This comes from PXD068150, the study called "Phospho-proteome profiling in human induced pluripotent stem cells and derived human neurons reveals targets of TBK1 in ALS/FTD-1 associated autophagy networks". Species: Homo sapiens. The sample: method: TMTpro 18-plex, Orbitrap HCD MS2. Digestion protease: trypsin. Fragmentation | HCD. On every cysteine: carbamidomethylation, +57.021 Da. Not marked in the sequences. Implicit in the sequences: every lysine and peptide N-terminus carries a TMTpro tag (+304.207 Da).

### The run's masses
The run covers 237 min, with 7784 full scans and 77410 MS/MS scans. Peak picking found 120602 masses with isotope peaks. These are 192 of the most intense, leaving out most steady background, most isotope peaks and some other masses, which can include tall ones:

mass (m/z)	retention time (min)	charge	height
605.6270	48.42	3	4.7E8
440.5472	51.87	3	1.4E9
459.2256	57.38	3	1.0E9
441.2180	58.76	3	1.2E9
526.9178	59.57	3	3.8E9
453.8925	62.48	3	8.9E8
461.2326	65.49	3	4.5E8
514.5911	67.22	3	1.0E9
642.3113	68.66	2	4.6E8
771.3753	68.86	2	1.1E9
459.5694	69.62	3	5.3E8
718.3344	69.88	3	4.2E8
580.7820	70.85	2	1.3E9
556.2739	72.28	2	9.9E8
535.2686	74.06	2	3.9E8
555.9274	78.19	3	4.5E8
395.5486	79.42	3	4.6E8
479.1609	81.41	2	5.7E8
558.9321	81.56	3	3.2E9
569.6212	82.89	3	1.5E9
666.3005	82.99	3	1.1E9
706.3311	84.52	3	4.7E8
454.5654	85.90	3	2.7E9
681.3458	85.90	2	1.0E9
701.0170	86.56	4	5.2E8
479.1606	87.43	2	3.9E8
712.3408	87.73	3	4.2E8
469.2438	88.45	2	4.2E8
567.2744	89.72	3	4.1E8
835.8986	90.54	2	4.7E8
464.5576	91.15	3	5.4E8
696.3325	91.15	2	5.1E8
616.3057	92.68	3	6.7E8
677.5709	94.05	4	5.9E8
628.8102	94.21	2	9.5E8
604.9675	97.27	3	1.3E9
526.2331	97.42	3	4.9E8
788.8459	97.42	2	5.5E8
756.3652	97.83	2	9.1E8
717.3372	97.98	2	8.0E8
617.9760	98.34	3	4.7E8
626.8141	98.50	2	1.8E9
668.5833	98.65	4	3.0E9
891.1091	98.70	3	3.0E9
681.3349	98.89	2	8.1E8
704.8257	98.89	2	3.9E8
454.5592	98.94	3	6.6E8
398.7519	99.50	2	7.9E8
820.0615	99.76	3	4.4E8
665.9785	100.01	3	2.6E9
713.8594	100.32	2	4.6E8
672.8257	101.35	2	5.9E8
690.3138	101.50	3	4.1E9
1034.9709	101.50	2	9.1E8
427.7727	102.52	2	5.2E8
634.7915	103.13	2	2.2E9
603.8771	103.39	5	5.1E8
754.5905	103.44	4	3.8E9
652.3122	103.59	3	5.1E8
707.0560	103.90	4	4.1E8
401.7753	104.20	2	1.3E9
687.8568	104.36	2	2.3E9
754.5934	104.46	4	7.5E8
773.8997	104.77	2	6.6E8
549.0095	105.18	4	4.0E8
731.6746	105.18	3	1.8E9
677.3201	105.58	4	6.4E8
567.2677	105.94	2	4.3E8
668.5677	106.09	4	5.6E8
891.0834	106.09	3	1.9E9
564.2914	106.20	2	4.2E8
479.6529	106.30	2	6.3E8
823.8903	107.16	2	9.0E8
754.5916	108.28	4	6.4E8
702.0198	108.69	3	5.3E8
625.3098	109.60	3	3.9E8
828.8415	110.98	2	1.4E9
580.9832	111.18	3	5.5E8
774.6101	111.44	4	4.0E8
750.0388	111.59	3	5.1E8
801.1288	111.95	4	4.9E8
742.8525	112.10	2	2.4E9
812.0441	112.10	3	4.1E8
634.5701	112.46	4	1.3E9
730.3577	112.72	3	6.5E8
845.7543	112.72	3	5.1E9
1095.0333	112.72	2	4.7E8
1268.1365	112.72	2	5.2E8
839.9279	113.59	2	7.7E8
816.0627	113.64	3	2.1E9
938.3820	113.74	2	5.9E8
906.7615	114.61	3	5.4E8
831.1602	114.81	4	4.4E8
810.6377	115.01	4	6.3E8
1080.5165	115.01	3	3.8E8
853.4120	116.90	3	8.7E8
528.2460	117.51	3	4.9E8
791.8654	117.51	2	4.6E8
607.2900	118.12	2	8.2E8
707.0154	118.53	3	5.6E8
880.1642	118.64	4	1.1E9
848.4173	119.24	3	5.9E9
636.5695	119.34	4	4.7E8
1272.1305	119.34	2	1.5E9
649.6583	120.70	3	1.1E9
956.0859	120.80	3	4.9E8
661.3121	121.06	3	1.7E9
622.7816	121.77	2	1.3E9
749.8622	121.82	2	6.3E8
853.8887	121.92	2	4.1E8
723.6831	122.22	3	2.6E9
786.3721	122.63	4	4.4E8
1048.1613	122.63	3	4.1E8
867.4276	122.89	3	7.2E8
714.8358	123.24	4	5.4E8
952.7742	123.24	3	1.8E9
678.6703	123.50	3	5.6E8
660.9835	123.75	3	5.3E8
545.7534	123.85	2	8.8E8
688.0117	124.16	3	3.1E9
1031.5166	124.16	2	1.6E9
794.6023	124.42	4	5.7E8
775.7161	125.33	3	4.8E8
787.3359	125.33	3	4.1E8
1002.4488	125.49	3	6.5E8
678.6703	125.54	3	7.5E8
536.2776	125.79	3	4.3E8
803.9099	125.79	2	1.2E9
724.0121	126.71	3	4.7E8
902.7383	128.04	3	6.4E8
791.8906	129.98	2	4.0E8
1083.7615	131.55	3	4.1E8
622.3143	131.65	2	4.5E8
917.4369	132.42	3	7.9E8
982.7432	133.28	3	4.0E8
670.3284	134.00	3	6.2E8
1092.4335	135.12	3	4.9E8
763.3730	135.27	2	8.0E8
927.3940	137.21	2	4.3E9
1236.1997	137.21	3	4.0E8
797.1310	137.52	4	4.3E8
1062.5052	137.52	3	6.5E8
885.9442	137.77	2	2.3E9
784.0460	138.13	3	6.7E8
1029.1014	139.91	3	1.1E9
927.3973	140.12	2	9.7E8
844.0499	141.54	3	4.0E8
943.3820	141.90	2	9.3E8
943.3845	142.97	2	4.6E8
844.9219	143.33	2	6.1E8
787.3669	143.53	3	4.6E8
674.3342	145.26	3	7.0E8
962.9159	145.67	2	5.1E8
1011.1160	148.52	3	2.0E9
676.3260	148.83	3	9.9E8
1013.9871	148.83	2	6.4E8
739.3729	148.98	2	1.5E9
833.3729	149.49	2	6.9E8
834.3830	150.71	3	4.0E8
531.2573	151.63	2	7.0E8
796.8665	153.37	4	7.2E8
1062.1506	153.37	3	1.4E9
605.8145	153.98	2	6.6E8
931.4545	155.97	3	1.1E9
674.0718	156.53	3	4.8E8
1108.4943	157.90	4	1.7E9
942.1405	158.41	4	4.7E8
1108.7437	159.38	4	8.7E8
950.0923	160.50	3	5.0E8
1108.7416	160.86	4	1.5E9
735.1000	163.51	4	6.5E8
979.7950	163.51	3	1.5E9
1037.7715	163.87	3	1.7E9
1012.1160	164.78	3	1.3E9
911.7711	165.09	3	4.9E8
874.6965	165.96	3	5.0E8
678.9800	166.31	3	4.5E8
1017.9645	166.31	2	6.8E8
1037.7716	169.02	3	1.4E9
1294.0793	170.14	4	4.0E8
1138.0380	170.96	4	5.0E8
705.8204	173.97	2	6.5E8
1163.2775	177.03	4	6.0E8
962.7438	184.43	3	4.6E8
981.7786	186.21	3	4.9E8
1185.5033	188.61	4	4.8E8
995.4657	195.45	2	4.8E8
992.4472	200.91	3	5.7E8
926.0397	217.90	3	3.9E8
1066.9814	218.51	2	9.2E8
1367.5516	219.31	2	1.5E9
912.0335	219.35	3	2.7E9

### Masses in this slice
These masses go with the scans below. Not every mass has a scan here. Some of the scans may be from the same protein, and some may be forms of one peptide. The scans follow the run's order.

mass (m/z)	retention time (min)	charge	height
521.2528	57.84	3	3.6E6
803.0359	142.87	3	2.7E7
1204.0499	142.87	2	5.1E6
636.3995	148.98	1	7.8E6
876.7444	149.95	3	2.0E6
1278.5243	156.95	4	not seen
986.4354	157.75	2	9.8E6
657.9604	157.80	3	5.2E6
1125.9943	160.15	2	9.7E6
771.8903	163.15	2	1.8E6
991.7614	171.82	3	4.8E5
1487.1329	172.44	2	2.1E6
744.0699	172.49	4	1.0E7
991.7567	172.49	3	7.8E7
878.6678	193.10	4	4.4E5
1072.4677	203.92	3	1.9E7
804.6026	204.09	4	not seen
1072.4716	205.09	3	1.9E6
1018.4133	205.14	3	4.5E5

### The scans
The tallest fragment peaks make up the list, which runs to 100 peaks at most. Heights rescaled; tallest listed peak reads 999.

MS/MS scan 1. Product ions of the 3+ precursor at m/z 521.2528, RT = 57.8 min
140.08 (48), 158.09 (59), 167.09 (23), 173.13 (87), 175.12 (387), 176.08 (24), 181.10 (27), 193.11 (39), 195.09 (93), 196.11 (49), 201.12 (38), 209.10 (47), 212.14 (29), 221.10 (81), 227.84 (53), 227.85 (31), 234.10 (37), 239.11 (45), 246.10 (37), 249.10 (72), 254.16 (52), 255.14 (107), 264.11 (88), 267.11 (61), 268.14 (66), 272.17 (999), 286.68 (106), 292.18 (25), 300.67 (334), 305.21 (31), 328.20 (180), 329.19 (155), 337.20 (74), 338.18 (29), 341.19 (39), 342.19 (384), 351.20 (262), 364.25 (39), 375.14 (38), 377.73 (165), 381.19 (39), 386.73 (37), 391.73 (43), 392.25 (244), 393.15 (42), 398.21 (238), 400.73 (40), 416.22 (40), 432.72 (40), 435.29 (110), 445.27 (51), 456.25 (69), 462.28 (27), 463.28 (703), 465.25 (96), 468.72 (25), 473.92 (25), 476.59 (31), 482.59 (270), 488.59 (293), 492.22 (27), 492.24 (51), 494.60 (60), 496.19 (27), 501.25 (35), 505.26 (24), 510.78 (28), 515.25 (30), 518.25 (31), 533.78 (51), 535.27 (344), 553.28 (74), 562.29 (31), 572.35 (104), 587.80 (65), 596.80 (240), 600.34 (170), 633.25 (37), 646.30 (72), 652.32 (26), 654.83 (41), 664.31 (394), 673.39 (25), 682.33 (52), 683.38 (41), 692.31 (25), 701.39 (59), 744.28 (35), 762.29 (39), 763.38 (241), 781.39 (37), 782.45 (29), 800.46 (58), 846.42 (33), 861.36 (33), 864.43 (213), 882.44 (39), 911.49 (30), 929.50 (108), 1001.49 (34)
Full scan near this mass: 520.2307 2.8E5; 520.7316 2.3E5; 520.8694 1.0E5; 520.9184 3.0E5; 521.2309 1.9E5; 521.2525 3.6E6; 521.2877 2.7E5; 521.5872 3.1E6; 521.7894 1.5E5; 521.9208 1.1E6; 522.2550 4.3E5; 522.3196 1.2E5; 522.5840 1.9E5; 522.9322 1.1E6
Candidate: SAHTVEHGS(+79.97)PR
Confidence: very strong, 99%
Protein: Scavenger receptor class F member 2 (SCARF2, Q96GP6)
Ions assigned: 272.17 is y2; 463.28 is b2; 664.31 is y6-H3PO4; 175.12 is y1; 342.19 is b4-H2O^2+; 535.27 is y5-H3PO4; 300.67 is b3^2+; 488.59 is p-H3PO4^3+; 351.20 is b4^2+; 392.25 is b1; 763.38 is y7-H3PO4; 596.80 is b9-H3PO4^2+; 398.21 is y4-H3PO4; 864.43 is y8-H3PO4; 600.34 is b3; 435.29 is a2; 929.50 is b6; 255.14 is y2-NH3; 572.35 is a3; 465.25 is b6^2+; 195.09 is internal HG; 173.13 is internal TV-CO; 221.10 is internal HT-H2O; 553.28 is b8-H2O^2+; 249.10 is internal EH-H2O; 456.25 is b6-H2O^2+; 268.14 is y5-H3PO4^2+; 267.11 is internal EH; 158.09 is y1-NH3; 701.39 is b4; 800.46 is b5; 254.16 is y2-H2O; 445.27 is b2-H2O; 533.78 is b7^2+; 209.10 is internal AH; 239.11 is internal HT; 391.73 is b5-H2O^2+; 683.38 is b4-H2O; 400.73 is b5^2+; 432.72 is y8-H3PO4^2+; 762.29 is y6; 341.19 is y3-H3PO4; 364.25 is a1; 201.12 is internal TV; 633.25 is y5; 744.28 is y6-H2O; 501.25 is y9-H3PO4^2+; 1001.49 is y9-H3PO4; 861.36 is y7; 562.29 is b8^2+; 305.21 is whole tag; 515.25 is p-H2O^3+; 911.49 is b6-H2O; 338.18 is internal HTV; 782.45 is b5-H2O; 496.19 is y4; 673.39 is a4; 167.09 is internal HG-CO

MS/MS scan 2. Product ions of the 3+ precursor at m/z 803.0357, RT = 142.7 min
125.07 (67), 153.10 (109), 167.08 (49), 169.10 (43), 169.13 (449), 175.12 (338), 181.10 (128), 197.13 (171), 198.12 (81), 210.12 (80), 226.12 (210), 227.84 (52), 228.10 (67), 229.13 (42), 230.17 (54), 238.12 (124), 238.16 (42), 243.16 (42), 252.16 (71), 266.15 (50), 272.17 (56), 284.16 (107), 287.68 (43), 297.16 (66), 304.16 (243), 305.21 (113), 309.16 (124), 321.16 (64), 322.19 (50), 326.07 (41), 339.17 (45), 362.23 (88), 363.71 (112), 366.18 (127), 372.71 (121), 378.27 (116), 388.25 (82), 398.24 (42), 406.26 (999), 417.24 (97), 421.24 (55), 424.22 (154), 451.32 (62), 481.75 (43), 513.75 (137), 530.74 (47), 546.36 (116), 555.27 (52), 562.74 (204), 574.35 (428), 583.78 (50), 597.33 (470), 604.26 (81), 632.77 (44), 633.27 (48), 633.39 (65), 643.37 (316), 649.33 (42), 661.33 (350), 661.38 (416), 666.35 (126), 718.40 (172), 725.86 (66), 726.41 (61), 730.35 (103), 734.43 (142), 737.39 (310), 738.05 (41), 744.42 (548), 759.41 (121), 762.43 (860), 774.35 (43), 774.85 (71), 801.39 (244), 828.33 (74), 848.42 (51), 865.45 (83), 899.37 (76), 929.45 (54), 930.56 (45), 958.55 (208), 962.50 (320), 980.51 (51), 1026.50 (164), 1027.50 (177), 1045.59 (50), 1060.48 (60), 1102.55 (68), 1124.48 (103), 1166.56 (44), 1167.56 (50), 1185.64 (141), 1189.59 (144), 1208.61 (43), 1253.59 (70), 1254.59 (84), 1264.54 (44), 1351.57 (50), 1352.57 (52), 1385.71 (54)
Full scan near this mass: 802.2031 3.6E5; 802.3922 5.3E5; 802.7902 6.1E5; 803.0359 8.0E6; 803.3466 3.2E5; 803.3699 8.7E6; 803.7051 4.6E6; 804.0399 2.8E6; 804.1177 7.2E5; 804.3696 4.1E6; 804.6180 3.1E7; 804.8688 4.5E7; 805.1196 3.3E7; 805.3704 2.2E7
Candidate: TPASTPVSGT(+79.97)PQAS(+79.97)PM(+15.99)IER
Confidence: very strong, 99%
Protein: BAR/IMD domain-containing adapter protein 2-like 1 (BAIAP2L1, Q9UHR4)
Ions assigned: 406.26 is b1; 762.43 is b5; 744.42 is b5-H2O; 597.33 is y5-CH4SO; 169.13 is internal PV-CO; 574.35 is b3; 661.38 is b4; 661.33 is y5; 175.12 is y1; 643.37 is b4-H2O; 801.39 is y7-H3PO4; 304.16 is y2; 226.12 is internal PQ; 958.55 is b7; 562.74 is y9^2+; 1027.50 is y9-H3PO4 isotope; 197.13 is internal PV; 1026.50 is y9-H3PO4; 734.43 is a5; 1185.64 is b10-H3PO4; 513.75 is y9-H3PO4^2+; 378.27 is a1; 546.36 is a3; 305.21 is whole tag; 284.16 is internal PVS; 1124.48 is y9; 730.35 is y6-H3PO4; 417.24 is y3; 198.12 is internal PQ-CO; 604.26 is y10-H3PO4^2+; 899.37 is y7; 828.33 is y6; 774.85 is y14-H3PO4^2+ isotope; 297.16 is internal PQA; 633.39 is a4; 1060.48 is y9-CH4SO; 929.45 is y8-H3PO4; 1352.57 is y12-H3PO4 isotope; 1045.59 is b8; 266.15 is internal PVS-H2O; 1351.57 is y12-H3PO4; 633.27 is y11-H3PO4^2+ isotope; 530.74 is y9-CH4SO^2+; 930.56 is a7; 632.77 is y11-H3PO4^2+; 1264.54 is y11-H3PO4; 169.10 is internal PA; 774.35 is y14-H3PO4^2+; 326.07 is internal SGT(+79.97)

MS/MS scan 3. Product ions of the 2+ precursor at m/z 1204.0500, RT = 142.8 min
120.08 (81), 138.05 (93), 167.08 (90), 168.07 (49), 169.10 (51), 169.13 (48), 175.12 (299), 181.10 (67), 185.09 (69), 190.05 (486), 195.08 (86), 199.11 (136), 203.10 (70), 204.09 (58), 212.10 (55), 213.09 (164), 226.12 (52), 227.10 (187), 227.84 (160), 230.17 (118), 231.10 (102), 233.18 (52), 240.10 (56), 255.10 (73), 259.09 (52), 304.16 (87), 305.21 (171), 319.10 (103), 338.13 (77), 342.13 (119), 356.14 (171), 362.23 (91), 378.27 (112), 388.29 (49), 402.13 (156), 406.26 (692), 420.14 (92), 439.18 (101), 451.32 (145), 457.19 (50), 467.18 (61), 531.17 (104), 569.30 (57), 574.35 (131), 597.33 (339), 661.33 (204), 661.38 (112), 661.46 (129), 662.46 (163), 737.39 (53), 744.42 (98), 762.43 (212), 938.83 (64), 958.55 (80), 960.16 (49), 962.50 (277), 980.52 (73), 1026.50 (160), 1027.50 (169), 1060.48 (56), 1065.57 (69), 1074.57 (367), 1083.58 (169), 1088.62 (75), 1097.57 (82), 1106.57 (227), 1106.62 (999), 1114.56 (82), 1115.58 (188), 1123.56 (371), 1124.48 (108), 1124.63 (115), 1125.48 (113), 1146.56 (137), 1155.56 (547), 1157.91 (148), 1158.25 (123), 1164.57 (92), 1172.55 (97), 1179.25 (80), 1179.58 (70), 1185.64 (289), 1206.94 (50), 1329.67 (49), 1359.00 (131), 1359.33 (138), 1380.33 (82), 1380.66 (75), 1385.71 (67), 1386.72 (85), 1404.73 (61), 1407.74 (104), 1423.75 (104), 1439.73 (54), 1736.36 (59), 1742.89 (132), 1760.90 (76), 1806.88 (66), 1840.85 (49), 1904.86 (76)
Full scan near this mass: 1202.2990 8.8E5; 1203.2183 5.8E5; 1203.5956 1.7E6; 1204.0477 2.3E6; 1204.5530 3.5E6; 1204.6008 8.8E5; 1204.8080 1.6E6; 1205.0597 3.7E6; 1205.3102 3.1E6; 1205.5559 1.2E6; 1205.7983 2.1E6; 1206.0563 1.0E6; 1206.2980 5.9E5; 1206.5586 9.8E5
The same neutral mass as scan 2, at another charge and at about the same time. The peaks in common include that scan's b3, b4, b5, b7, y1, y2, y5 and y9.
Candidate: TPASTPVSGT(+79.97)PQAS(+79.97)PM(+15.99)IER
Confidence: moderate, 70%
Runners-up: TPASTPVS(+79.97)GTPQAS(+79.97)PM(+15.99)IER - very weak, 30%
Protein: BAR/IMD domain-containing adapter protein 2-like 1 (BAIAP2L1, Q9UHR4)
Ions assigned, taking the likeliest candidate: 406.26 is b1; 597.33 is y5-CH4SO; 175.12 is y1; 1185.64 is b10-H3PO4; 762.43 is b5; 661.33 is y5; 305.21 is whole tag; 1027.50 is y9-H3PO4 isotope; 1026.50 is y9-H3PO4; 574.35 is b3; 1125.48 is y9 isotope; 378.27 is a1; 661.38 is b4; 1124.48 is y9; 744.42 is b5-H2O; 304.16 is y2; 958.55 is b7; 1380.66 is b11; 1060.48 is y9-CH4SO

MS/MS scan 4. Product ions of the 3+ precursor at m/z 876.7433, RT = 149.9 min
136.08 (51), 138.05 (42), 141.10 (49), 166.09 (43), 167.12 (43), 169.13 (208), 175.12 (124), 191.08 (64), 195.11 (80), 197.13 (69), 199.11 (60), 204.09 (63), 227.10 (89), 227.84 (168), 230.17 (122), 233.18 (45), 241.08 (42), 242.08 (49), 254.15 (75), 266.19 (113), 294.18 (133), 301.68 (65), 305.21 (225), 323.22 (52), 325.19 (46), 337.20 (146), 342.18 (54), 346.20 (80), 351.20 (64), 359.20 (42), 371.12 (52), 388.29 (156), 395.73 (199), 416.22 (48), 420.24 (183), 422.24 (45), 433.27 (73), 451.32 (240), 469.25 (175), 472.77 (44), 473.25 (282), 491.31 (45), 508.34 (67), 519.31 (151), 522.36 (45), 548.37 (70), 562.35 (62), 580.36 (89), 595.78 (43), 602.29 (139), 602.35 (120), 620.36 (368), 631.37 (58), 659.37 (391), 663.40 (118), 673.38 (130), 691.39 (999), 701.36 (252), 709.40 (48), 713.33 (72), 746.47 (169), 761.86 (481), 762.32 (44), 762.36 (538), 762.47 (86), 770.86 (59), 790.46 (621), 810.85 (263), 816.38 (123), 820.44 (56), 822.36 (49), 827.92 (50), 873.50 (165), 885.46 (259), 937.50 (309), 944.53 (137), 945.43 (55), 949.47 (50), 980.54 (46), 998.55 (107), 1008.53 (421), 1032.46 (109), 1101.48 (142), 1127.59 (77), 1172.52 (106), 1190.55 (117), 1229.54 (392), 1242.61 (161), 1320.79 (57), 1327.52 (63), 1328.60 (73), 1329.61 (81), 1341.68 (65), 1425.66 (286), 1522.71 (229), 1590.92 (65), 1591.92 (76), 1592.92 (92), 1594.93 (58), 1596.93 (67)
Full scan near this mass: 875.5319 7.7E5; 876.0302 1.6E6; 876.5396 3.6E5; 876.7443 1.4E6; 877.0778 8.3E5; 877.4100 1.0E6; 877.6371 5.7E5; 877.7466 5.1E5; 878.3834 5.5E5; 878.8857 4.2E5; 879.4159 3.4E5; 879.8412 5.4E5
Candidate: DVTAVM(+15.99)APPVGAS(+79.97)SEDVEGGPSR
Confidence: strong, 90%
Runners-up: DVTAVM(+15.99)APPVGASS(+79.97)EDVEGGPSR - very weak, 10%
Protein: Vertnin (VRTN, Q9H8Y1)
Ions assigned, taking the likeliest candidate: 691.39 is b4; 790.46 is b5; 762.36 is y16-H3PO4^2+ isotope; 761.86 is y16-H3PO4^2+; 1008.53 is b7; 1229.54 is y13-H3PO4; 620.36 is b3; 937.50 is b6; 1425.66 is y15-H3PO4; 473.25 is y5; 810.85 is y16^2+; 701.36 is y7; 1522.71 is y16-H3PO4; 305.21 is whole tag; 169.13 is internal PV-CO; 420.24 is b1; 873.50 is b6-CH4SO; 519.31 is b2; 1101.48 is y11-H3PO4; 602.29 is y6; 944.53 is b7-CH4SO; 294.18 is internal PPV; 673.38 is b4-H2O; 175.12 is y1; 816.38 is y8; 602.35 is b3-H2O; 663.40 is a4; 1032.46 is y10; 1172.52 is y12-H3PO4; 762.47 is a5; 1329.61 is y14-H3PO4 isotope; 195.11 is internal PP; 254.15 is internal PVG; 1328.60 is y14-H3PO4; 713.33 is y15-H3PO4^2+; 197.13 is internal PV; 351.20 is internal PPVG; 1327.52 is y13; 945.43 is y9; 342.18 is y3-NH3; 416.22 is y4; 325.19 is internal PVGA; 980.54 is a7; 491.31 is a2; 422.24 is internal PPVGA; 762.32 is y15^2+; 167.12 is internal PP-CO; 359.20 is y3

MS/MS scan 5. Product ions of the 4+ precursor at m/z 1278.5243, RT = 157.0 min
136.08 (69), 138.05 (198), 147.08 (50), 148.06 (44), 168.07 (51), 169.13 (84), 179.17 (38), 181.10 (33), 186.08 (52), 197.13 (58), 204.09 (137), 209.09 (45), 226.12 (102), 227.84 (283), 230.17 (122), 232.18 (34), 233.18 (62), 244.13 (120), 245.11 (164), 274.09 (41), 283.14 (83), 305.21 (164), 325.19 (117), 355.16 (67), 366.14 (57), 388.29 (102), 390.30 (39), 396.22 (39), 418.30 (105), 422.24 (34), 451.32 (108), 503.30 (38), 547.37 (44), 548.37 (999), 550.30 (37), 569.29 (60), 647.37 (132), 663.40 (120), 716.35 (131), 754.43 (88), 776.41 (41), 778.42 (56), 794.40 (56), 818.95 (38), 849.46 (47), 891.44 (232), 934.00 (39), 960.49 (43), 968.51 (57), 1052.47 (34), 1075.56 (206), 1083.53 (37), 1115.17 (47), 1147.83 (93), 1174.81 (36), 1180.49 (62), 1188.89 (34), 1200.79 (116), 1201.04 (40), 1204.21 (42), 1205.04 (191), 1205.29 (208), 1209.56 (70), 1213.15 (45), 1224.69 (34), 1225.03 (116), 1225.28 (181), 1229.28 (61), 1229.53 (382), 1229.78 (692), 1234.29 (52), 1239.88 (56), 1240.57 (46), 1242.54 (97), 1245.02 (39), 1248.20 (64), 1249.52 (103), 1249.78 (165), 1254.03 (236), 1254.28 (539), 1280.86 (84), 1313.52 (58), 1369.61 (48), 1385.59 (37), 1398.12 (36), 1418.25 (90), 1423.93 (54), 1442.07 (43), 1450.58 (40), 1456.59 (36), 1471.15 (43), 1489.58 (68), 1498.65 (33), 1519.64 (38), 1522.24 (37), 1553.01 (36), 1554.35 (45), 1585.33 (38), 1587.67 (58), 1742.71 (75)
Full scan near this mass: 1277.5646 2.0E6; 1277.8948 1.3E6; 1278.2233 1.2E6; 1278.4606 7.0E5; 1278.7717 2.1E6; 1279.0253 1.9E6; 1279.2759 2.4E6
Candidate: LGGDEDGYEEEEDENS(+79.97)RQS(+79.97)EDDDS(+79.97)ETEKPEADDPK
Confidence: moderate, 75%
Runners-up: LGGDEDGYEEEEDENS(+79.97)RQS(+79.97)EDDDSET(+79.97)EKPEADDPK - very weak, 5%
Protein: SAP30-binding protein (SAP30BP, Q9UHR5), if the peptide is right
Ions assigned, taking the likeliest candidate: 548.37 is y2; 1254.28 is p-H3PO4^4+ isotope; 1254.03 is p-H3PO4^4+; 891.44 is b6; 1075.56 is y7; 305.21 is whole tag; 647.37 is b4; 663.40 is y3; 451.32 is y1; 418.30 is b1; 754.43 is y8^2+; 1742.71 is b13; 136.08 is Imm-Y; 968.51 is y12-H3PO4^2+; 778.42 is y4; 1369.61 is b10; 849.46 is y5; 1240.57 is b9; 960.49 is y6-H2O; 776.41 is b5; 934.00 is y11^2+; 390.30 is a1; 818.95 is y9^2+; 1083.53 is y14-H3PO4^2+; 1498.65 is b11

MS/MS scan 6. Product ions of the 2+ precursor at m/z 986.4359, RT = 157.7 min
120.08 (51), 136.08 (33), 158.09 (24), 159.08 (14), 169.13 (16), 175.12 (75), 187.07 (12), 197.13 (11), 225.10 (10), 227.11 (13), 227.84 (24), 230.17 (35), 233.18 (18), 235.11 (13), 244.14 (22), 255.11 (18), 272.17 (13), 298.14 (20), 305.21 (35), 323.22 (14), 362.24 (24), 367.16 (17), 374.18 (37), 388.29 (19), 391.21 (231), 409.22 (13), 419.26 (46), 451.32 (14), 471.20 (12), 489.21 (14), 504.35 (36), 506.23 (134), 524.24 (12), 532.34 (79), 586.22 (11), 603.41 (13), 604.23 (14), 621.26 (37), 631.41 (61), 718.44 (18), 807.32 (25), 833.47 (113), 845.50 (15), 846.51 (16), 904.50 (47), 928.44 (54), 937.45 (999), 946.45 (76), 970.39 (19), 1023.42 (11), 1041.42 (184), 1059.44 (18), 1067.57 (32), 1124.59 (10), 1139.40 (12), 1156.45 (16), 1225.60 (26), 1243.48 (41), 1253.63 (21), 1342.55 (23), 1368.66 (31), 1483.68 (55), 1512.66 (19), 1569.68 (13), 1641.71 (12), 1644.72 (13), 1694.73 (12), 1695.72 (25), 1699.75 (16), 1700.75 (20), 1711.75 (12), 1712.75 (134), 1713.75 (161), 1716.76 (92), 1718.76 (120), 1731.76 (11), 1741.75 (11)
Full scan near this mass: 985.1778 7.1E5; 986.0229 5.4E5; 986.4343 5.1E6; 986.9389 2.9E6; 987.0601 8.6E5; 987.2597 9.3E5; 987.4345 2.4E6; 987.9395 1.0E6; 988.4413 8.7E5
Candidate: GGLVSDAYGEDDFS(+79.97)R
Confidence: very strong, 99%
Protein: SAP30-binding protein (SAP30BP, Q9UHR5)
Ions assigned: 937.45 is p-H3PO4^2+; 391.21 is y3-H3PO4; 1041.42 is y9-H3PO4; 506.23 is y4-H3PO4; 833.47 is b6; 532.34 is b3; 175.12 is y1; 631.41 is b4; 1483.68 is b12; 120.08 is Imm-F; 904.50 is b7; 419.26 is b2; 1243.48 is y11-H3PO4; 621.26 is y5-H3PO4; 504.35 is a3; 305.21 is whole tag; 136.08 is Imm-Y; 1067.57 is b8; 1368.66 is b11; 807.32 is y7-H3PO4; 158.09 is y1-NH3; 362.24 is b1; 1342.55 is y12-H3PO4; 244.14 is y2-H3PO4; 1253.63 is b10; 1512.66 is y14-H3PO4; 970.39 is y8-H3PO4; 718.44 is b5; 1156.45 is y10-H3PO4; 159.08 is internal DA-CO; 235.11 is internal AY; 603.41 is a4; 1139.40 is y9; 187.07 is internal DA; 1124.59 is b9

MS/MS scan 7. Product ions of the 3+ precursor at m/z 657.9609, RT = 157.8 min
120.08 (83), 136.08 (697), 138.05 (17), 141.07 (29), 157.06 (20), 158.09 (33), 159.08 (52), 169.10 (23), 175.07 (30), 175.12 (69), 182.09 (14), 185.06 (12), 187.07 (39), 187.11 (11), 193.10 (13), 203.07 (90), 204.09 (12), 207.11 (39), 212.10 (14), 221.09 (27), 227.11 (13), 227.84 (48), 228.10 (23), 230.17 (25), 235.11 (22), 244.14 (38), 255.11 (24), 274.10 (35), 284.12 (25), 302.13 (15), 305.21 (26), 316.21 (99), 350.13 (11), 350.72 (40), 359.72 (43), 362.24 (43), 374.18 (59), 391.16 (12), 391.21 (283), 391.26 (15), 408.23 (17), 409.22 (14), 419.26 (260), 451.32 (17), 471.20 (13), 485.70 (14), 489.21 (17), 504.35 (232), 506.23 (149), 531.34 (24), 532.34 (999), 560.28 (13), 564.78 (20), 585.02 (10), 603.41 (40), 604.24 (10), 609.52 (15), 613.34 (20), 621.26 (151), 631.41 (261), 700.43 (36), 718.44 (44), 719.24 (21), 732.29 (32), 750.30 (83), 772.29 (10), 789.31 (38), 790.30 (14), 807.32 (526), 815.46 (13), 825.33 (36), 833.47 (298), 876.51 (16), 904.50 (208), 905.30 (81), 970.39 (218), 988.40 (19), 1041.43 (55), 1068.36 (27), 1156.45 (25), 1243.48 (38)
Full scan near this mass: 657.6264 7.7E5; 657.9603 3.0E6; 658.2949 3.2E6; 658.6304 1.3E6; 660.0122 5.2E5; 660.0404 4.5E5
The same neutral mass as scan 6, in a different charge state and at about the same time. Shared peaks include that scan's b1, b2, b3, b4, b5, b6, b7 and y1.
Candidate: GGLVSDAYGEDDFS(+79.97)R
Confidence: very strong, 99%
Protein: SAP30-binding protein (SAP30BP, Q9UHR5)
Ions assigned: 532.34 is b3; 136.08 is Imm-Y; 807.32 is y7-H3PO4; 833.47 is b6; 391.21 is y3-H3PO4; 631.41 is b4; 419.26 is b2; 504.35 is a3; 970.39 is y8-H3PO4; 904.50 is b7; 621.26 is y5-H3PO4; 506.23 is y4-H3PO4; 203.07 is internal SD; 750.30 is y6-H3PO4; 120.08 is Imm-F; 905.30 is y7; 175.12 is y1; 1041.43 is y9-H3PO4; 159.08 is internal DA-CO; 718.44 is b5; 362.24 is b1; 603.41 is a4; 207.11 is internal AY-CO; 187.07 is internal DA; 1243.48 is y11-H3PO4; 244.14 is y2-H3PO4; 700.43 is b5-H2O; 274.10 is internal SDA; 158.09 is y1-NH3; 175.07 is internal SD-CO; 1068.36 is y8; 221.09 is internal YG; 305.21 is whole tag; 284.12 is internal VSD-H2O; 1156.45 is y10-H3PO4; 169.10 is internal VS-H2O; 235.11 is internal AY; 719.24 is y5; 876.51 is a7; 302.13 is internal VSD; 391.26 is a2; 485.70 is y8-H3PO4^2+; 815.46 is b6-H2O; 193.10 is internal YG-CO; 185.06 is internal SD-H2O; 187.11 is internal VS; 350.13 is internal DAY

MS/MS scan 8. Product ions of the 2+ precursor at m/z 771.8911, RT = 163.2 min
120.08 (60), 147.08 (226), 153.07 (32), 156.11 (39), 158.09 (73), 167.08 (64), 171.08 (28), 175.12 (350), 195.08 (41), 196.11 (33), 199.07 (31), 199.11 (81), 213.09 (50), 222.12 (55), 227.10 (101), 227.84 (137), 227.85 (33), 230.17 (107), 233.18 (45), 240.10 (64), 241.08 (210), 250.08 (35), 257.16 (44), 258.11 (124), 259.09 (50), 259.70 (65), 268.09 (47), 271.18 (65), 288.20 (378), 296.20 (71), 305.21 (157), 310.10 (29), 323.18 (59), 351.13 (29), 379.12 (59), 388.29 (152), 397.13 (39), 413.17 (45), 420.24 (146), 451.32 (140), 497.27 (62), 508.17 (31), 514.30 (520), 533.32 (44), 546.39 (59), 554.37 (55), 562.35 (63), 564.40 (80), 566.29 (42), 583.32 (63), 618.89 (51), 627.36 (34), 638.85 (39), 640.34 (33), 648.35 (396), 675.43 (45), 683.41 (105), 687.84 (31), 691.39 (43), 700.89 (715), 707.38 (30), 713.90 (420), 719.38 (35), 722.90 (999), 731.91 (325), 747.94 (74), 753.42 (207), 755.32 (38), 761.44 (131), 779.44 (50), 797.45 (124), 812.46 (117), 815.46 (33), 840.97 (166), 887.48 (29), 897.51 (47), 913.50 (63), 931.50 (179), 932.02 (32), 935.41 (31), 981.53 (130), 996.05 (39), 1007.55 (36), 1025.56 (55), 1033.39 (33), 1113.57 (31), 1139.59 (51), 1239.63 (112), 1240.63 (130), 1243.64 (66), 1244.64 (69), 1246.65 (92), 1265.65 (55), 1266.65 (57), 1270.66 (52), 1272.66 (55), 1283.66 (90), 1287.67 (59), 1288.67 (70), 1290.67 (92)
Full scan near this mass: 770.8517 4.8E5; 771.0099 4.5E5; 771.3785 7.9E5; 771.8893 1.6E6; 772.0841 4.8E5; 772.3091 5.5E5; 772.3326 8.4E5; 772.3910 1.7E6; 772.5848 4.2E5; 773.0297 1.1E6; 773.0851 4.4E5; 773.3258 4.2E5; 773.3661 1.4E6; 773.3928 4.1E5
Candidate: DLDITS(+79.97)PELR
Confidence: very strong, 98%
Protein: E3 ubiquitin-protein ligase TRIM21 (TRIM21, P19474)
Ions assigned: 722.90 is p-H3PO4^2+; 514.30 is y4; 648.35 is b3; 288.20 is y2; 175.12 is y1; 931.50 is b6-H3PO4; 305.21 is whole tag; 420.24 is b1; 761.44 is b4; 797.45 is y7-H3PO4; 158.09 is y1-NH3; 271.18 is y2-NH3; 583.32 is y5-H3PO4; 497.27 is y4-NH3; 1025.56 is y9-H3PO4; 533.32 is b2

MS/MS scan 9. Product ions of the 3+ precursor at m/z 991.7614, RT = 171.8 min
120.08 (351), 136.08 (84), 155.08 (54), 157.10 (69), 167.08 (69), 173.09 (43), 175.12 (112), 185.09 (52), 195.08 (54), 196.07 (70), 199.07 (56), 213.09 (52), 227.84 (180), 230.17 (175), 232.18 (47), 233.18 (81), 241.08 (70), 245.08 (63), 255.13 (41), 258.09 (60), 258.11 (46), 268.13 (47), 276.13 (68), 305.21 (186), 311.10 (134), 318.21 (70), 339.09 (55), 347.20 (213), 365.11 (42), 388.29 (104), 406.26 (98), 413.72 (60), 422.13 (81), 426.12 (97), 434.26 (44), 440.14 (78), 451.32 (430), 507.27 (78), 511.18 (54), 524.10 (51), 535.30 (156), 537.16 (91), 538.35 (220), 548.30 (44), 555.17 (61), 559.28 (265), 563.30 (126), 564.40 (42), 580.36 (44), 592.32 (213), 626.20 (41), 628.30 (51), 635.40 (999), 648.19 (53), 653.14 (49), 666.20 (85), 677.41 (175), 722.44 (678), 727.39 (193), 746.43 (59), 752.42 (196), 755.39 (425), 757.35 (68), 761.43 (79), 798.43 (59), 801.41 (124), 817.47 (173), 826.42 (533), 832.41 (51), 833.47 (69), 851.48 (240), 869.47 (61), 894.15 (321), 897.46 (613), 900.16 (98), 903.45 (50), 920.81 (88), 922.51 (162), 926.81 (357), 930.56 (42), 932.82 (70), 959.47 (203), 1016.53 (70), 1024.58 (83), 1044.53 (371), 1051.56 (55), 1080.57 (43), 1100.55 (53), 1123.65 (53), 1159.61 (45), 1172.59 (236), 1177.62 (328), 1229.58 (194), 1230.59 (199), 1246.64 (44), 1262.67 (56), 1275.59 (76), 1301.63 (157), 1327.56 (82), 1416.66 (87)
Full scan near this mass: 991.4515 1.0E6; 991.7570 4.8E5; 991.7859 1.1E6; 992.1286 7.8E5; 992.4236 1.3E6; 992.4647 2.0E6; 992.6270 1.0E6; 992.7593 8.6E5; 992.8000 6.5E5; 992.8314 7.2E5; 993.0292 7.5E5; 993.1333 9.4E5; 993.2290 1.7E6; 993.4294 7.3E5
Candidate: TEGYAAFQEDS(+79.97)S(+79.97)GDEAESPSK
Confidence: very strong, 99%
Protein: RalA-binding protein 1 (RALBP1, Q15311)
Ions assigned: 635.40 is y3; 722.44 is y4; 897.46 is b6; 826.42 is b5; 451.32 is y1; 755.39 is b4; 1044.53 is b7; 120.08 is Imm-F; 851.48 is y5; 1172.59 is b8; 538.35 is y2; 592.32 is b3; 727.39 is a4; 305.21 is whole tag; 922.51 is y6; 1301.63 is b9; 535.30 is b2; 406.26 is b1; 1416.66 is b10; 136.08 is Imm-Y; 318.21 is y3^2+; 1016.53 is a7; 167.08 is internal SP-H2O; 157.10 is internal SP-CO; 833.47 is y5-H2O; 276.13 is internal FQ; 245.08 is internal ED; 869.47 is a6; 798.43 is a5; 1051.56 is y7; 185.09 is internal SP; 258.11 is internal QE

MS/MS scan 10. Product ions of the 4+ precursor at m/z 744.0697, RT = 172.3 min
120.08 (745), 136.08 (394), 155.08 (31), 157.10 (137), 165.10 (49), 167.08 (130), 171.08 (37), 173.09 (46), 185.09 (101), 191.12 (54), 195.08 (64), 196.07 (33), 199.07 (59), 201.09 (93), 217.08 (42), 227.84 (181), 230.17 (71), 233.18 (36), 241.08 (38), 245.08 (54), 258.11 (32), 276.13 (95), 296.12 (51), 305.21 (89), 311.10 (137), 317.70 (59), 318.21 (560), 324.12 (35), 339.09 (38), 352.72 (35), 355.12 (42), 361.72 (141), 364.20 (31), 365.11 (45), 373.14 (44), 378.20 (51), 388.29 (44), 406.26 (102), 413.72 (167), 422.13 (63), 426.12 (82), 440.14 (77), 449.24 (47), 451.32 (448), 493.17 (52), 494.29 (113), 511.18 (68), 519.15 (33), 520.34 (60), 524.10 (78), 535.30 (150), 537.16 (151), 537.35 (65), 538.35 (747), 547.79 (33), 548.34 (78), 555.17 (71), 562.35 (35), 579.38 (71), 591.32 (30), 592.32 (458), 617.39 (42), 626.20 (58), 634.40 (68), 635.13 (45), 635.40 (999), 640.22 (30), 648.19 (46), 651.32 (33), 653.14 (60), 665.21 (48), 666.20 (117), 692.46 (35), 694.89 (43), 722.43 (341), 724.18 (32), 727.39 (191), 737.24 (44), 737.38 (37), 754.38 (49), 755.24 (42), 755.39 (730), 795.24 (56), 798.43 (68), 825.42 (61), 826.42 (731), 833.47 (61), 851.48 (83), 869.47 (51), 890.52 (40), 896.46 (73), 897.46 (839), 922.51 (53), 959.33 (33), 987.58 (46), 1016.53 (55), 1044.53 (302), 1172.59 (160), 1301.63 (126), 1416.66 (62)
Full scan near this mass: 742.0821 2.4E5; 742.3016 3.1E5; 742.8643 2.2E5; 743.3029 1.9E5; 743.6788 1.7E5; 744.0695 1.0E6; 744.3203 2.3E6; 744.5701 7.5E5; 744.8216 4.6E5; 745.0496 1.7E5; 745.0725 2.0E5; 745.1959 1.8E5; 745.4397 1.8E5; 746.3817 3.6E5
The same neutral mass as scan 9, in a different charge state and at about the same time. Recurring here: scan 9's b10, y1, y2, y3, y3^2+, y4, y5 and y6.
Candidate: TEGYAAFQEDS(+79.97)S(+79.97)GDEAESPSK
Confidence: very strong, 99%
Protein: RalA-binding protein 1 (RALBP1, Q15311)
Ions assigned: 635.40 is y3; 897.46 is b6; 538.35 is y2; 120.08 is Imm-F; 826.42 is b5; 755.39 is b4; 318.21 is y3^2+; 592.32 is b3; 451.32 is y1; 136.08 is Imm-Y; 722.43 is y4; 1044.53 is b7; 727.39 is a4; 1172.59 is b8; 535.30 is b2; 361.72 is y4^2+; 157.10 is internal SP-CO; 167.08 is internal SP-H2O; 1301.63 is b9; 406.26 is b1; 185.09 is internal SP; 276.13 is internal FQ; 201.09 is internal EA; 305.21 is whole tag; 851.48 is y5; 798.43 is a5; 1416.66 is b10; 833.47 is y5-H2O; 520.34 is y2-H2O; 199.07 is internal ES-H2O; 1016.53 is a7; 245.08 is internal ED; 922.51 is y6; 869.47 is a6; 173.09 is internal EA-CO; 373.14 is internal QED; 617.39 is y3-H2O; 217.08 is internal ES; 355.12 is internal QED-H2O; 737.38 is b4-H2O; 352.72 is y4-H2O^2+; 258.11 is internal QE

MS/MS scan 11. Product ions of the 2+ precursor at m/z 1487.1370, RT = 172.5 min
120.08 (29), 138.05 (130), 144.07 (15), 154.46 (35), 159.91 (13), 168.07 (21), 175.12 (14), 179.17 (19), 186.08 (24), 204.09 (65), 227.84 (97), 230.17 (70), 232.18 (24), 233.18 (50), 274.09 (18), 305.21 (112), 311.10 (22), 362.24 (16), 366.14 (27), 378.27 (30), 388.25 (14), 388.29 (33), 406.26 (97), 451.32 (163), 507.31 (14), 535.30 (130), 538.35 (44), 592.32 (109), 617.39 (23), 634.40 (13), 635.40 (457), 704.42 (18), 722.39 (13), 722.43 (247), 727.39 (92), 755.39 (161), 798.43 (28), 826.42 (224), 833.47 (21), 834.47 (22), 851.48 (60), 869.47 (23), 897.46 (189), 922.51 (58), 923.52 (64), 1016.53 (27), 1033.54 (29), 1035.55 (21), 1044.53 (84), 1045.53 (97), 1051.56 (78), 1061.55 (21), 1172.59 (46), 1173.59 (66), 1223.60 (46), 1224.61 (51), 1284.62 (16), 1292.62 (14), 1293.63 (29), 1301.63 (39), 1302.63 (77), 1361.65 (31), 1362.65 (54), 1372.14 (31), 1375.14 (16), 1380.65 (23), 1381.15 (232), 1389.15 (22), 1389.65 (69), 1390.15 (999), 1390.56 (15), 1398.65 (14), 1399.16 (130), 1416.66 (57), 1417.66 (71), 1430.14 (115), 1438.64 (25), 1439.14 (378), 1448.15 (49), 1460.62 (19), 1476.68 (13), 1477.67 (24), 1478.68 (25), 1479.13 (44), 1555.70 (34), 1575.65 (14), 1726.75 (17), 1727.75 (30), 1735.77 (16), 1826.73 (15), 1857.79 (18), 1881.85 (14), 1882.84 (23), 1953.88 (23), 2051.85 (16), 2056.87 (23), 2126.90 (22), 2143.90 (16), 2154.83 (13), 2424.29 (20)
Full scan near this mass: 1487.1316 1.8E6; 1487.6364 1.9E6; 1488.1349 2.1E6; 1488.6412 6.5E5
The same neutral mass as scan 9, in a different charge state. The peaks in common include that scan's b10, y1, y2, y3, y4, y5, y6 and y7.
Candidate: TEGYAAFQEDS(+79.97)S(+79.97)GDEAESPSK
Confidence: very strong, 99%
Protein: RalA-binding protein 1 (RALBP1, Q15311)
Ions assigned: 635.40 is y3; 722.43 is y4; 826.42 is b5; 897.46 is b6; 451.32 is y1; 755.39 is b4; 535.30 is b2; 305.21 is whole tag; 592.32 is b3; 1045.53 is b7 isotope; 406.26 is b1; 727.39 is a4; 1044.53 is b7; 1051.56 is y7; 1417.66 is b10 isotope; 1173.59 is b8 isotope; 923.52 is y6 isotope; 851.48 is y5; 922.51 is y6; 1416.66 is b10; 1224.61 is y9 isotope; 1223.60 is y9; 1172.59 is b8; 538.35 is y2; 1301.63 is b9; 378.27 is a1; 120.08 is Imm-F; 1033.54 is y7-H2O; 798.43 is a5; 1016.53 is a7; 869.47 is a6; 617.39 is y3-H2O; 834.47 is y5-H2O isotope; 833.47 is y5-H2O; 704.42 is y4-H2O; 507.31 is a2; 1398.65 is b10-H2O; 1292.62 is y10-H3PO4

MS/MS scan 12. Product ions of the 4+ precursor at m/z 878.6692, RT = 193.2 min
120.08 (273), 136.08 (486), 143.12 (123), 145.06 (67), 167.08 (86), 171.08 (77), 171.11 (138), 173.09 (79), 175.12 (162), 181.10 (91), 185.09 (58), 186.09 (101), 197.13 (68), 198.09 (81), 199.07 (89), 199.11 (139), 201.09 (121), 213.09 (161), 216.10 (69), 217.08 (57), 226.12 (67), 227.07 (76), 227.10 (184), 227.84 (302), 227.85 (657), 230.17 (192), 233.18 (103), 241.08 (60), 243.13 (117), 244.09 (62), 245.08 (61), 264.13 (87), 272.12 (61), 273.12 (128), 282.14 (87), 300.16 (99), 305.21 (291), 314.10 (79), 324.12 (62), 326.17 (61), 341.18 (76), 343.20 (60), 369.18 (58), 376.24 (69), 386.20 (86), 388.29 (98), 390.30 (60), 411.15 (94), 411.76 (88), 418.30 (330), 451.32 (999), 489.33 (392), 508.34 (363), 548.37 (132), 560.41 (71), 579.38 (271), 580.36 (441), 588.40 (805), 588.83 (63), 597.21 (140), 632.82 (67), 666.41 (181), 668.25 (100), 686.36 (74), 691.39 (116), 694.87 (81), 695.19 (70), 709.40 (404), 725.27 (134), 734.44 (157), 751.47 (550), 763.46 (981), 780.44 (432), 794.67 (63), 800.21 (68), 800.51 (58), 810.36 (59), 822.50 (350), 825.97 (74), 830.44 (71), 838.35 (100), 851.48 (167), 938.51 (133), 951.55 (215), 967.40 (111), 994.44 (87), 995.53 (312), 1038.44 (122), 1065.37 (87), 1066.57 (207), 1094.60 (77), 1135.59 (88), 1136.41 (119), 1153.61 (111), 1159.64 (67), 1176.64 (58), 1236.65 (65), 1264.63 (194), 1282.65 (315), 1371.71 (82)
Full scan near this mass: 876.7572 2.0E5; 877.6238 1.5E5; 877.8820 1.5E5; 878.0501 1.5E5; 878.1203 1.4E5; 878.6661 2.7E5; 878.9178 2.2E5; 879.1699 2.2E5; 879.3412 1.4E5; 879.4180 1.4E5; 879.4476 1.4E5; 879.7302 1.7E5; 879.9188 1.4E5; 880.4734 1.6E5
Candidate: LAVYAEDSEPES(+79.97)DGEAGIEAVGSAAEEK
Confidence: strong, 90%
Runners-up: LAVYAEDS(+79.97)EPESDGEAGIEAVGSAAEEK - very weak, 5%
Protein: SAP30-binding protein (SAP30BP, Q9UHR5)
Ions assigned, taking the likeliest candidate: 451.32 is y1; 588.40 is b3; 751.47 is b4; 136.08 is Imm-Y; 580.36 is y2; 780.44 is y4; 709.40 is y3; 489.33 is b2; 822.50 is b5; 418.30 is b1; 1282.65 is b9; 995.53 is y7; 305.21 is whole tag; 951.55 is b6; 1066.57 is b7; 1264.63 is b9-H2O; 227.10 is internal EP; 851.48 is y5; 199.11 is internal EP-CO; 171.11 is internal AV; 938.51 is y6; 143.12 is internal AV-CO; 201.09 is internal AE; 243.13 is internal IE; 691.39 is y3-H2O; 1153.61 is b8; 300.16 is internal GIE; 199.07 is internal SE-H2O; 1135.59 is b8-H2O; 282.14 is internal GIE-H2O; 198.09 is internal GSA-H2O; 173.09 is internal AE-CO; 1094.60 is y8; 227.07 is internal ED-H2O; 560.41 is a3; 695.19 is internal PES(+79.97)DGE; 216.10 is internal GSA; 145.06 is internal GS; 245.08 is internal ED; 272.12 is internal AAE; 390.30 is a1; 217.08 is internal SE

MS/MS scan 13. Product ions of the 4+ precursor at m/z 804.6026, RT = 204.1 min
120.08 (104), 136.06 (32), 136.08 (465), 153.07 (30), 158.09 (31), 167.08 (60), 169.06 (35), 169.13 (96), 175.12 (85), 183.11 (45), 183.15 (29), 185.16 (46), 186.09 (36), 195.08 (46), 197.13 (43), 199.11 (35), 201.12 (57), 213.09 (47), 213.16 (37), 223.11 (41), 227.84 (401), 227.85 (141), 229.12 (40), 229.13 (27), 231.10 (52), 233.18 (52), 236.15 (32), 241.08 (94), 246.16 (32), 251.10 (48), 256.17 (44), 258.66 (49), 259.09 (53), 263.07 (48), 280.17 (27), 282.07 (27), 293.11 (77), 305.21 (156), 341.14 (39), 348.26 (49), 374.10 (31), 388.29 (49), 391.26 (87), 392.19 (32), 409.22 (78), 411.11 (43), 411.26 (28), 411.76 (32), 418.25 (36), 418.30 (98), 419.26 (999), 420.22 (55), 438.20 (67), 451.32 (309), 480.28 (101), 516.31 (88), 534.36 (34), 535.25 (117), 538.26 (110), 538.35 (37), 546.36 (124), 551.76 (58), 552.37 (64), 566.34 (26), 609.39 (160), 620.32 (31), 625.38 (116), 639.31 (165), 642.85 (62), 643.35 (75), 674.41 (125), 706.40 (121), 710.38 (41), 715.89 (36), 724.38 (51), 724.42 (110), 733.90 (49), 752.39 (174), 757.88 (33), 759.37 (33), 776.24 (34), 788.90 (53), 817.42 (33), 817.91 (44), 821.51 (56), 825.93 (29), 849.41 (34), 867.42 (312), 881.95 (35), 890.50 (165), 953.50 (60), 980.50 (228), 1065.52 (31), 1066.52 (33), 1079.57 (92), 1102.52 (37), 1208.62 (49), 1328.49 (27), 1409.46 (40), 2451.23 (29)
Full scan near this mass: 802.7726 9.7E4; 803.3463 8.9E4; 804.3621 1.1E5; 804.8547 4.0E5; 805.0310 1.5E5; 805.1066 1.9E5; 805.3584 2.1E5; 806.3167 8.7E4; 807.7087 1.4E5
Candidate: NPPPQDY(+79.97)ESDDDSYEVLDLTEYAR
Confidence: very weak, 30%
Runners-up: NPPPQDYES(+79.97)DDDSYEVLDLTEYAR - very weak, 25%; NPPPQDYESDDDS(+79.97)YEVLDLTEYAR - very weak, 25%; NPPPQDYESDDDSY(+79.97)EVLDLTEYAR - very weak, 15%
Protein: FUN14 domain-containing protein 1 (FUNDC1, Q8IVP5)
Ions assigned, taking the likeliest candidate: 419.26 is b1; 136.08 is Imm-Y; 867.42 is y7; 980.50 is y8; 752.39 is y6; 639.31 is y5; 305.21 is whole tag; 535.25 is internal PPPQD; 538.26 is y4; 1079.57 is y9; 516.31 is b2; 391.26 is a1; 175.12 is y1; 409.22 is y3; 438.20 is internal PPQD; 953.50 is b6; 420.22 is internal PPPQ; 1208.62 is y10; 341.14 is internal PQD; 849.41 is y7-H2O; 246.16 is y2; 392.19 is y3-NH3; 158.09 is y1-NH3; 229.13 is y2-NH3

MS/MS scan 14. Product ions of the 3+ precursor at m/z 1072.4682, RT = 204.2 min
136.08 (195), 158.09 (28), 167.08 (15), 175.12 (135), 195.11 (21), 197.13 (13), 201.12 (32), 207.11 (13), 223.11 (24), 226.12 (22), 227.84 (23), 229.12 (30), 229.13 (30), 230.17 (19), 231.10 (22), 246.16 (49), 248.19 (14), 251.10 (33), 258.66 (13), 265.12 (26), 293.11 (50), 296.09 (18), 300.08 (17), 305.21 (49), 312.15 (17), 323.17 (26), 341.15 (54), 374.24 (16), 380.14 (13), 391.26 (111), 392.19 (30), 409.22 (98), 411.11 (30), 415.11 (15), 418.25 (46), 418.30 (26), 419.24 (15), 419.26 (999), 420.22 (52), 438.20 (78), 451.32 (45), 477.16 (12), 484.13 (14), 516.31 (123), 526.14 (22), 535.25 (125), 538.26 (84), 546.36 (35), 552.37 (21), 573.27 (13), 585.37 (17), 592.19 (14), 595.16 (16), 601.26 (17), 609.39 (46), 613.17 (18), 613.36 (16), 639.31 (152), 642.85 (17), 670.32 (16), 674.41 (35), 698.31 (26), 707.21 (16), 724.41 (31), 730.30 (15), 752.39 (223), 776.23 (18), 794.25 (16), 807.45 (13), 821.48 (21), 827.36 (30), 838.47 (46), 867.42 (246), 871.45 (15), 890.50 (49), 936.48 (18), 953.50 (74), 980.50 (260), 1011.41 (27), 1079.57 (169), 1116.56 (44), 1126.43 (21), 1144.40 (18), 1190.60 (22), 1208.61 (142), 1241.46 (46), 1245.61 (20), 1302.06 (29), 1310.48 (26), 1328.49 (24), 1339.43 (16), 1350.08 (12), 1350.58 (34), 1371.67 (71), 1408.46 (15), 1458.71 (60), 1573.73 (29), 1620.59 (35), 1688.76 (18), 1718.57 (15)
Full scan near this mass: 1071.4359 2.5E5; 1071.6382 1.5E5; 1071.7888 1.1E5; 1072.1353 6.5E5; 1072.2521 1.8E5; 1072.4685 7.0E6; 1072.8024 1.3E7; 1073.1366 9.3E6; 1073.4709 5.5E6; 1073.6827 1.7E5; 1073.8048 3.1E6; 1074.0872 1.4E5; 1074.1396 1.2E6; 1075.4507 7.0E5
Candidate: NPPPQDYES(+79.97)DDDSYEVLDLTEYAR
Confidence: very strong, 99%
Protein: FUN14 domain-containing protein 1 (FUNDC1, Q8IVP5)
Ions assigned: 419.26 is b1; 980.50 is y8; 867.42 is y7; 752.39 is y6; 136.08 is Imm-Y; 1079.57 is y9; 639.31 is y5; 1208.61 is y10; 175.12 is y1; 535.25 is internal PPPQD; 516.31 is b2; 391.26 is a1; 409.22 is y3; 538.26 is y4; 438.20 is internal PPQD; 953.50 is b6; 1371.67 is y11; 1458.71 is y12; 341.15 is internal PQD; 420.22 is internal PPPQ; 293.11 is internal YE; 246.16 is y2; 305.21 is whole tag; 838.47 is b5; 1116.56 is b7; 1350.58 is y23-H3PO4^2+ isotope; 251.10 is internal SY; 201.12 is internal EV-CO; 392.19 is y3-NH3; 229.13 is y2-NH3; 229.12 is internal EV; 1573.73 is y13; 158.09 is y1-NH3; 265.12 is internal YE-CO; 698.31 is internal PPPQDY; 323.17 is internal PPQ; 223.11 is internal SY-CO; 226.12 is internal PQ; 1190.60 is y10-H2O; 231.10 is internal TE; 195.11 is internal PP; 1245.61 is b8; 1688.76 is y14; 936.48 is b6-NH3; 585.37 is a3; 601.26 is internal PPQDY; 613.36 is b3; 730.30 is internal PPQDYE; 380.14 is internal SYE; 1350.08 is y23-H3PO4^2+

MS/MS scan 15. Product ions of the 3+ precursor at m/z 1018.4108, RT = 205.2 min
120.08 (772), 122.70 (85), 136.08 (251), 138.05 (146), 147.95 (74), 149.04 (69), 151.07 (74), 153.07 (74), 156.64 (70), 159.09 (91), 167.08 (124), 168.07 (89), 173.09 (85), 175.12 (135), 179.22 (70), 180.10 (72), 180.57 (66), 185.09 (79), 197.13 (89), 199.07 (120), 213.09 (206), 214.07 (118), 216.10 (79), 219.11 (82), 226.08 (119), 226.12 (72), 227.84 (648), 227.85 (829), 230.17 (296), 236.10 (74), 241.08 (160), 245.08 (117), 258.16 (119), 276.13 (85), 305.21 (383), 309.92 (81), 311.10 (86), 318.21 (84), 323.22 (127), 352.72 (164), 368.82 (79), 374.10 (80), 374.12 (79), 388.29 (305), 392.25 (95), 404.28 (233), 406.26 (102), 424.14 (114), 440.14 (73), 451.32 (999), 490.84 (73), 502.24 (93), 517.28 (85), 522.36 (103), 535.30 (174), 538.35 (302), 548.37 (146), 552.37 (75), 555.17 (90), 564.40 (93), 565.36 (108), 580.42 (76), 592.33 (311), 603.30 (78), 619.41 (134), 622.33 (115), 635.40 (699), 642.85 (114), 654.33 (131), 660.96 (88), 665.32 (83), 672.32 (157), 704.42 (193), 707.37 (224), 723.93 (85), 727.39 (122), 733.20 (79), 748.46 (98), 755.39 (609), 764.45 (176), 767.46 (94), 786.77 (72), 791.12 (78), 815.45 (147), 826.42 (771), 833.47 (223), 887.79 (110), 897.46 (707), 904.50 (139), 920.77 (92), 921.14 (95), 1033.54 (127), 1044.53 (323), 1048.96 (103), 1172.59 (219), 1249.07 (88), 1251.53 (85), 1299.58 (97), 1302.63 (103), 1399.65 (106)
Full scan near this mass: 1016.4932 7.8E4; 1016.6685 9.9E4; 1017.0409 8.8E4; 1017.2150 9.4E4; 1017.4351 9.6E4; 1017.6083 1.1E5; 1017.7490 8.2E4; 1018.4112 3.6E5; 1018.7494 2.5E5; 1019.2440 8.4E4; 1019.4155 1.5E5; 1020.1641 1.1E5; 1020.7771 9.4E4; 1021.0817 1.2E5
Relative to scan 9, this peptide measures about 79.95 Da heavier. The peaks in common include scan 9's b5, b6, b7, b8, y1, y2, y3 and y3^2+.
Candidate: TEGYAAFQEDS(+79.97)S(+79.97)GDEAES(+79.97)PSK
Confidence: strong, 95%
Protein: RalA-binding protein 1 (RALBP1, Q15311)
Ions assigned: 451.32 is y1; 120.08 is Imm-F; 826.42 is b5; 897.46 is b6; 635.40 is y3; 755.39 is b4; 305.21 is whole tag; 1044.53 is b7; 592.33 is b3; 538.35 is y2; 136.08 is Imm-Y; 833.47 is y5-H3PO4; 1172.59 is b8; 704.42 is y4-H3PO4; 535.30 is b2; 352.72 is y4-H3PO4^2+; 904.50 is y6-H3PO4; 1033.54 is y7-H3PO4; 167.08 is internal PS-H2O; 727.39 is a4; 245.08 is internal ED; 406.26 is b1; 517.28 is y7-H3PO4^2+; 276.13 is internal FQ; 318.21 is y3^2+; 219.11 is internal AF; 185.09 is internal PS; 603.30 is y9-H3PO4^2+

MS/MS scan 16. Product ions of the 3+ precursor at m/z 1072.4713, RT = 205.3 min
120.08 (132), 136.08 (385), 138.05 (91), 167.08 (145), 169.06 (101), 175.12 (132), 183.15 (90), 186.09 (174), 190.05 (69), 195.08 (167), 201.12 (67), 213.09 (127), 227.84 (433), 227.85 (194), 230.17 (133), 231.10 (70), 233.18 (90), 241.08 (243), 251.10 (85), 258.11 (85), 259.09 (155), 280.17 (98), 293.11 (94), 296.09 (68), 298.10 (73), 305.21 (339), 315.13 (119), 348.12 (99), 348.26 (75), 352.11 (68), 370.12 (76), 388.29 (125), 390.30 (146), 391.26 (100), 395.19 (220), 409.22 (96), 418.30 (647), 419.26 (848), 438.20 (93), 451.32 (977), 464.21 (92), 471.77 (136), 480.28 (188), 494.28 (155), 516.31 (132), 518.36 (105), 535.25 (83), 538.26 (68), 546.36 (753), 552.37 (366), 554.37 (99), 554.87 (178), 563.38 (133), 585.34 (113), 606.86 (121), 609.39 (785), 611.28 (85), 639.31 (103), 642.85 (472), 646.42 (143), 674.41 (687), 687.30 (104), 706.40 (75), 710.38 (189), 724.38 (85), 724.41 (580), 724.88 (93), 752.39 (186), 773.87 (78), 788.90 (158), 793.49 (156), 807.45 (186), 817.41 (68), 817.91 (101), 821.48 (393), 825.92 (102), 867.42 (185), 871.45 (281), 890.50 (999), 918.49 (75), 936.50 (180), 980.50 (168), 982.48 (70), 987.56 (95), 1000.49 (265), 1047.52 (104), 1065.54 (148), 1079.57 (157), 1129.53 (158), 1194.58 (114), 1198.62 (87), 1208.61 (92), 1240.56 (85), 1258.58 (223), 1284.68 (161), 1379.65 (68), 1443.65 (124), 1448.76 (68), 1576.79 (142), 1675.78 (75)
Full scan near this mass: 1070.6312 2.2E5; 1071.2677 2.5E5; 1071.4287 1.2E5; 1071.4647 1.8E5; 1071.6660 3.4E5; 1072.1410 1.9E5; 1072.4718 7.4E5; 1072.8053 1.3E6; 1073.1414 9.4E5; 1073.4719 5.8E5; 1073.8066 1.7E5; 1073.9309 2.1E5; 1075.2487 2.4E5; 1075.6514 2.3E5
The same precursor as scan 14. A modification may sit on another residue here, which would move the fragments between the two sites. Recurring here: scan 14's y3, y4, y5, y6, y7, y8, y9 and y10.
Candidate: NPPPQDY(+79.97)ESDDDSYEVLDLTEYAR
Confidence: weak, 60%
Runners-up: NPPPQDYESDDDSY(+79.97)EVLDLTEYAR - very weak, 20%; NPPPQDYES(+79.97)DDDSYEVLDLTEYAR - very weak, 5%; NPPPQDYESDDDS(+79.97)YEVLDLTEYAR - very weak, 5%
Protein: FUN14 domain-containing protein 1 (FUNDC1, Q8IVP5)
Ions assigned, taking the likeliest candidate: 419.26 is b1; 136.08 is Imm-Y; 305.21 is whole tag; 752.39 is y6; 867.42 is y7; 980.50 is y8; 1079.57 is y9; 175.12 is y1; 516.31 is b2; 639.31 is y5; 391.26 is a1; 409.22 is y3; 1208.61 is y10; 538.26 is y4

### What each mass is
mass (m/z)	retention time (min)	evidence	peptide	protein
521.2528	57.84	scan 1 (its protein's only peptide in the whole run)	SAHTVEHGS(+79.97)PR	SCARF2 (rests on one peptide)
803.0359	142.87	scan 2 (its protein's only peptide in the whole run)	TPASTPVSGT(+79.97)PQAS(+79.97)PM(+15.99)IER	BAIAP2L1 (rests on one peptide)
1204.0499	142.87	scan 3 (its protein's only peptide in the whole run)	TPASTPVSGT(+79.97)PQAS(+79.97)PM(+15.99)IER (site uncertain)	BAIAP2L1 (rests on one peptide)
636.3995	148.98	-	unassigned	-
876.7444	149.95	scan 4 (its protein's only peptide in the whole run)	DVTAVM(+15.99)APPVGAS(+79.97)SEDVEGGPSR (site uncertain)	VRTN (rests on one peptide)
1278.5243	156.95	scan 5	LGGDEDGYEEEEDENS(+79.97)RQS(+79.97)EDDDS(+79.97)ETEKPEADDPK (uncertain)	SAP30BP, if the peptide is right
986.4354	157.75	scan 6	GGLVSDAYGEDDFS(+79.97)R	SAP30BP
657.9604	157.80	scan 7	GGLVSDAYGEDDFS(+79.97)R	SAP30BP
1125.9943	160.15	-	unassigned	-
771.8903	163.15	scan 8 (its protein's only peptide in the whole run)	DLDITS(+79.97)PELR	TRIM21 (rests on one peptide)
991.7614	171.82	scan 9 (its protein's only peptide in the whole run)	TEGYAAFQEDS(+79.97)S(+79.97)GDEAESPSK	RALBP1 (rests on one peptide)
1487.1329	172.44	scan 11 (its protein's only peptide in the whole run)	TEGYAAFQEDS(+79.97)S(+79.97)GDEAESPSK	RALBP1 (rests on one peptide)
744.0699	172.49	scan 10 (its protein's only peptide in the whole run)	TEGYAAFQEDS(+79.97)S(+79.97)GDEAESPSK	RALBP1 (rests on one peptide)
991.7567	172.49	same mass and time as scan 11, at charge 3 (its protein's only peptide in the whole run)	TEGYAAFQEDS(+79.97)S(+79.97)GDEAESPSK	RALBP1 (rests on one peptide)
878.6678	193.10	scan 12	LAVYAEDSEPES(+79.97)DGEAGIEAVGSAAEEK (site uncertain)	SAP30BP
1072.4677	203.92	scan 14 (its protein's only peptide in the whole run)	NPPPQDYES(+79.97)DDDSYEVLDLTEYAR	FUNDC1 (rests on one peptide)
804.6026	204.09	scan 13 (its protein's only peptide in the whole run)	NPPPQDY(+79.97)ESDDDSYEVLDLTEYAR (site uncertain)	FUNDC1 (rests on one peptide)
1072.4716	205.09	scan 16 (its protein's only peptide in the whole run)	NPPPQDY(+79.97)ESDDDSYEVLDLTEYAR (site uncertain)	FUNDC1 (rests on one peptide)
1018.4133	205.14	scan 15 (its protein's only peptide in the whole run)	TEGYAAFQEDS(+79.97)S(+79.97)GDEAES(+79.97)PSK	RALBP1 (rests on one peptide)

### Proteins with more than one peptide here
- Scans 6, 7 and 12: 2 peptides of SAP30-binding protein (SAP30BP, Q9UHR5). These scans cover residues 11-53 of its 308 residues. Scan 5 may belong here too.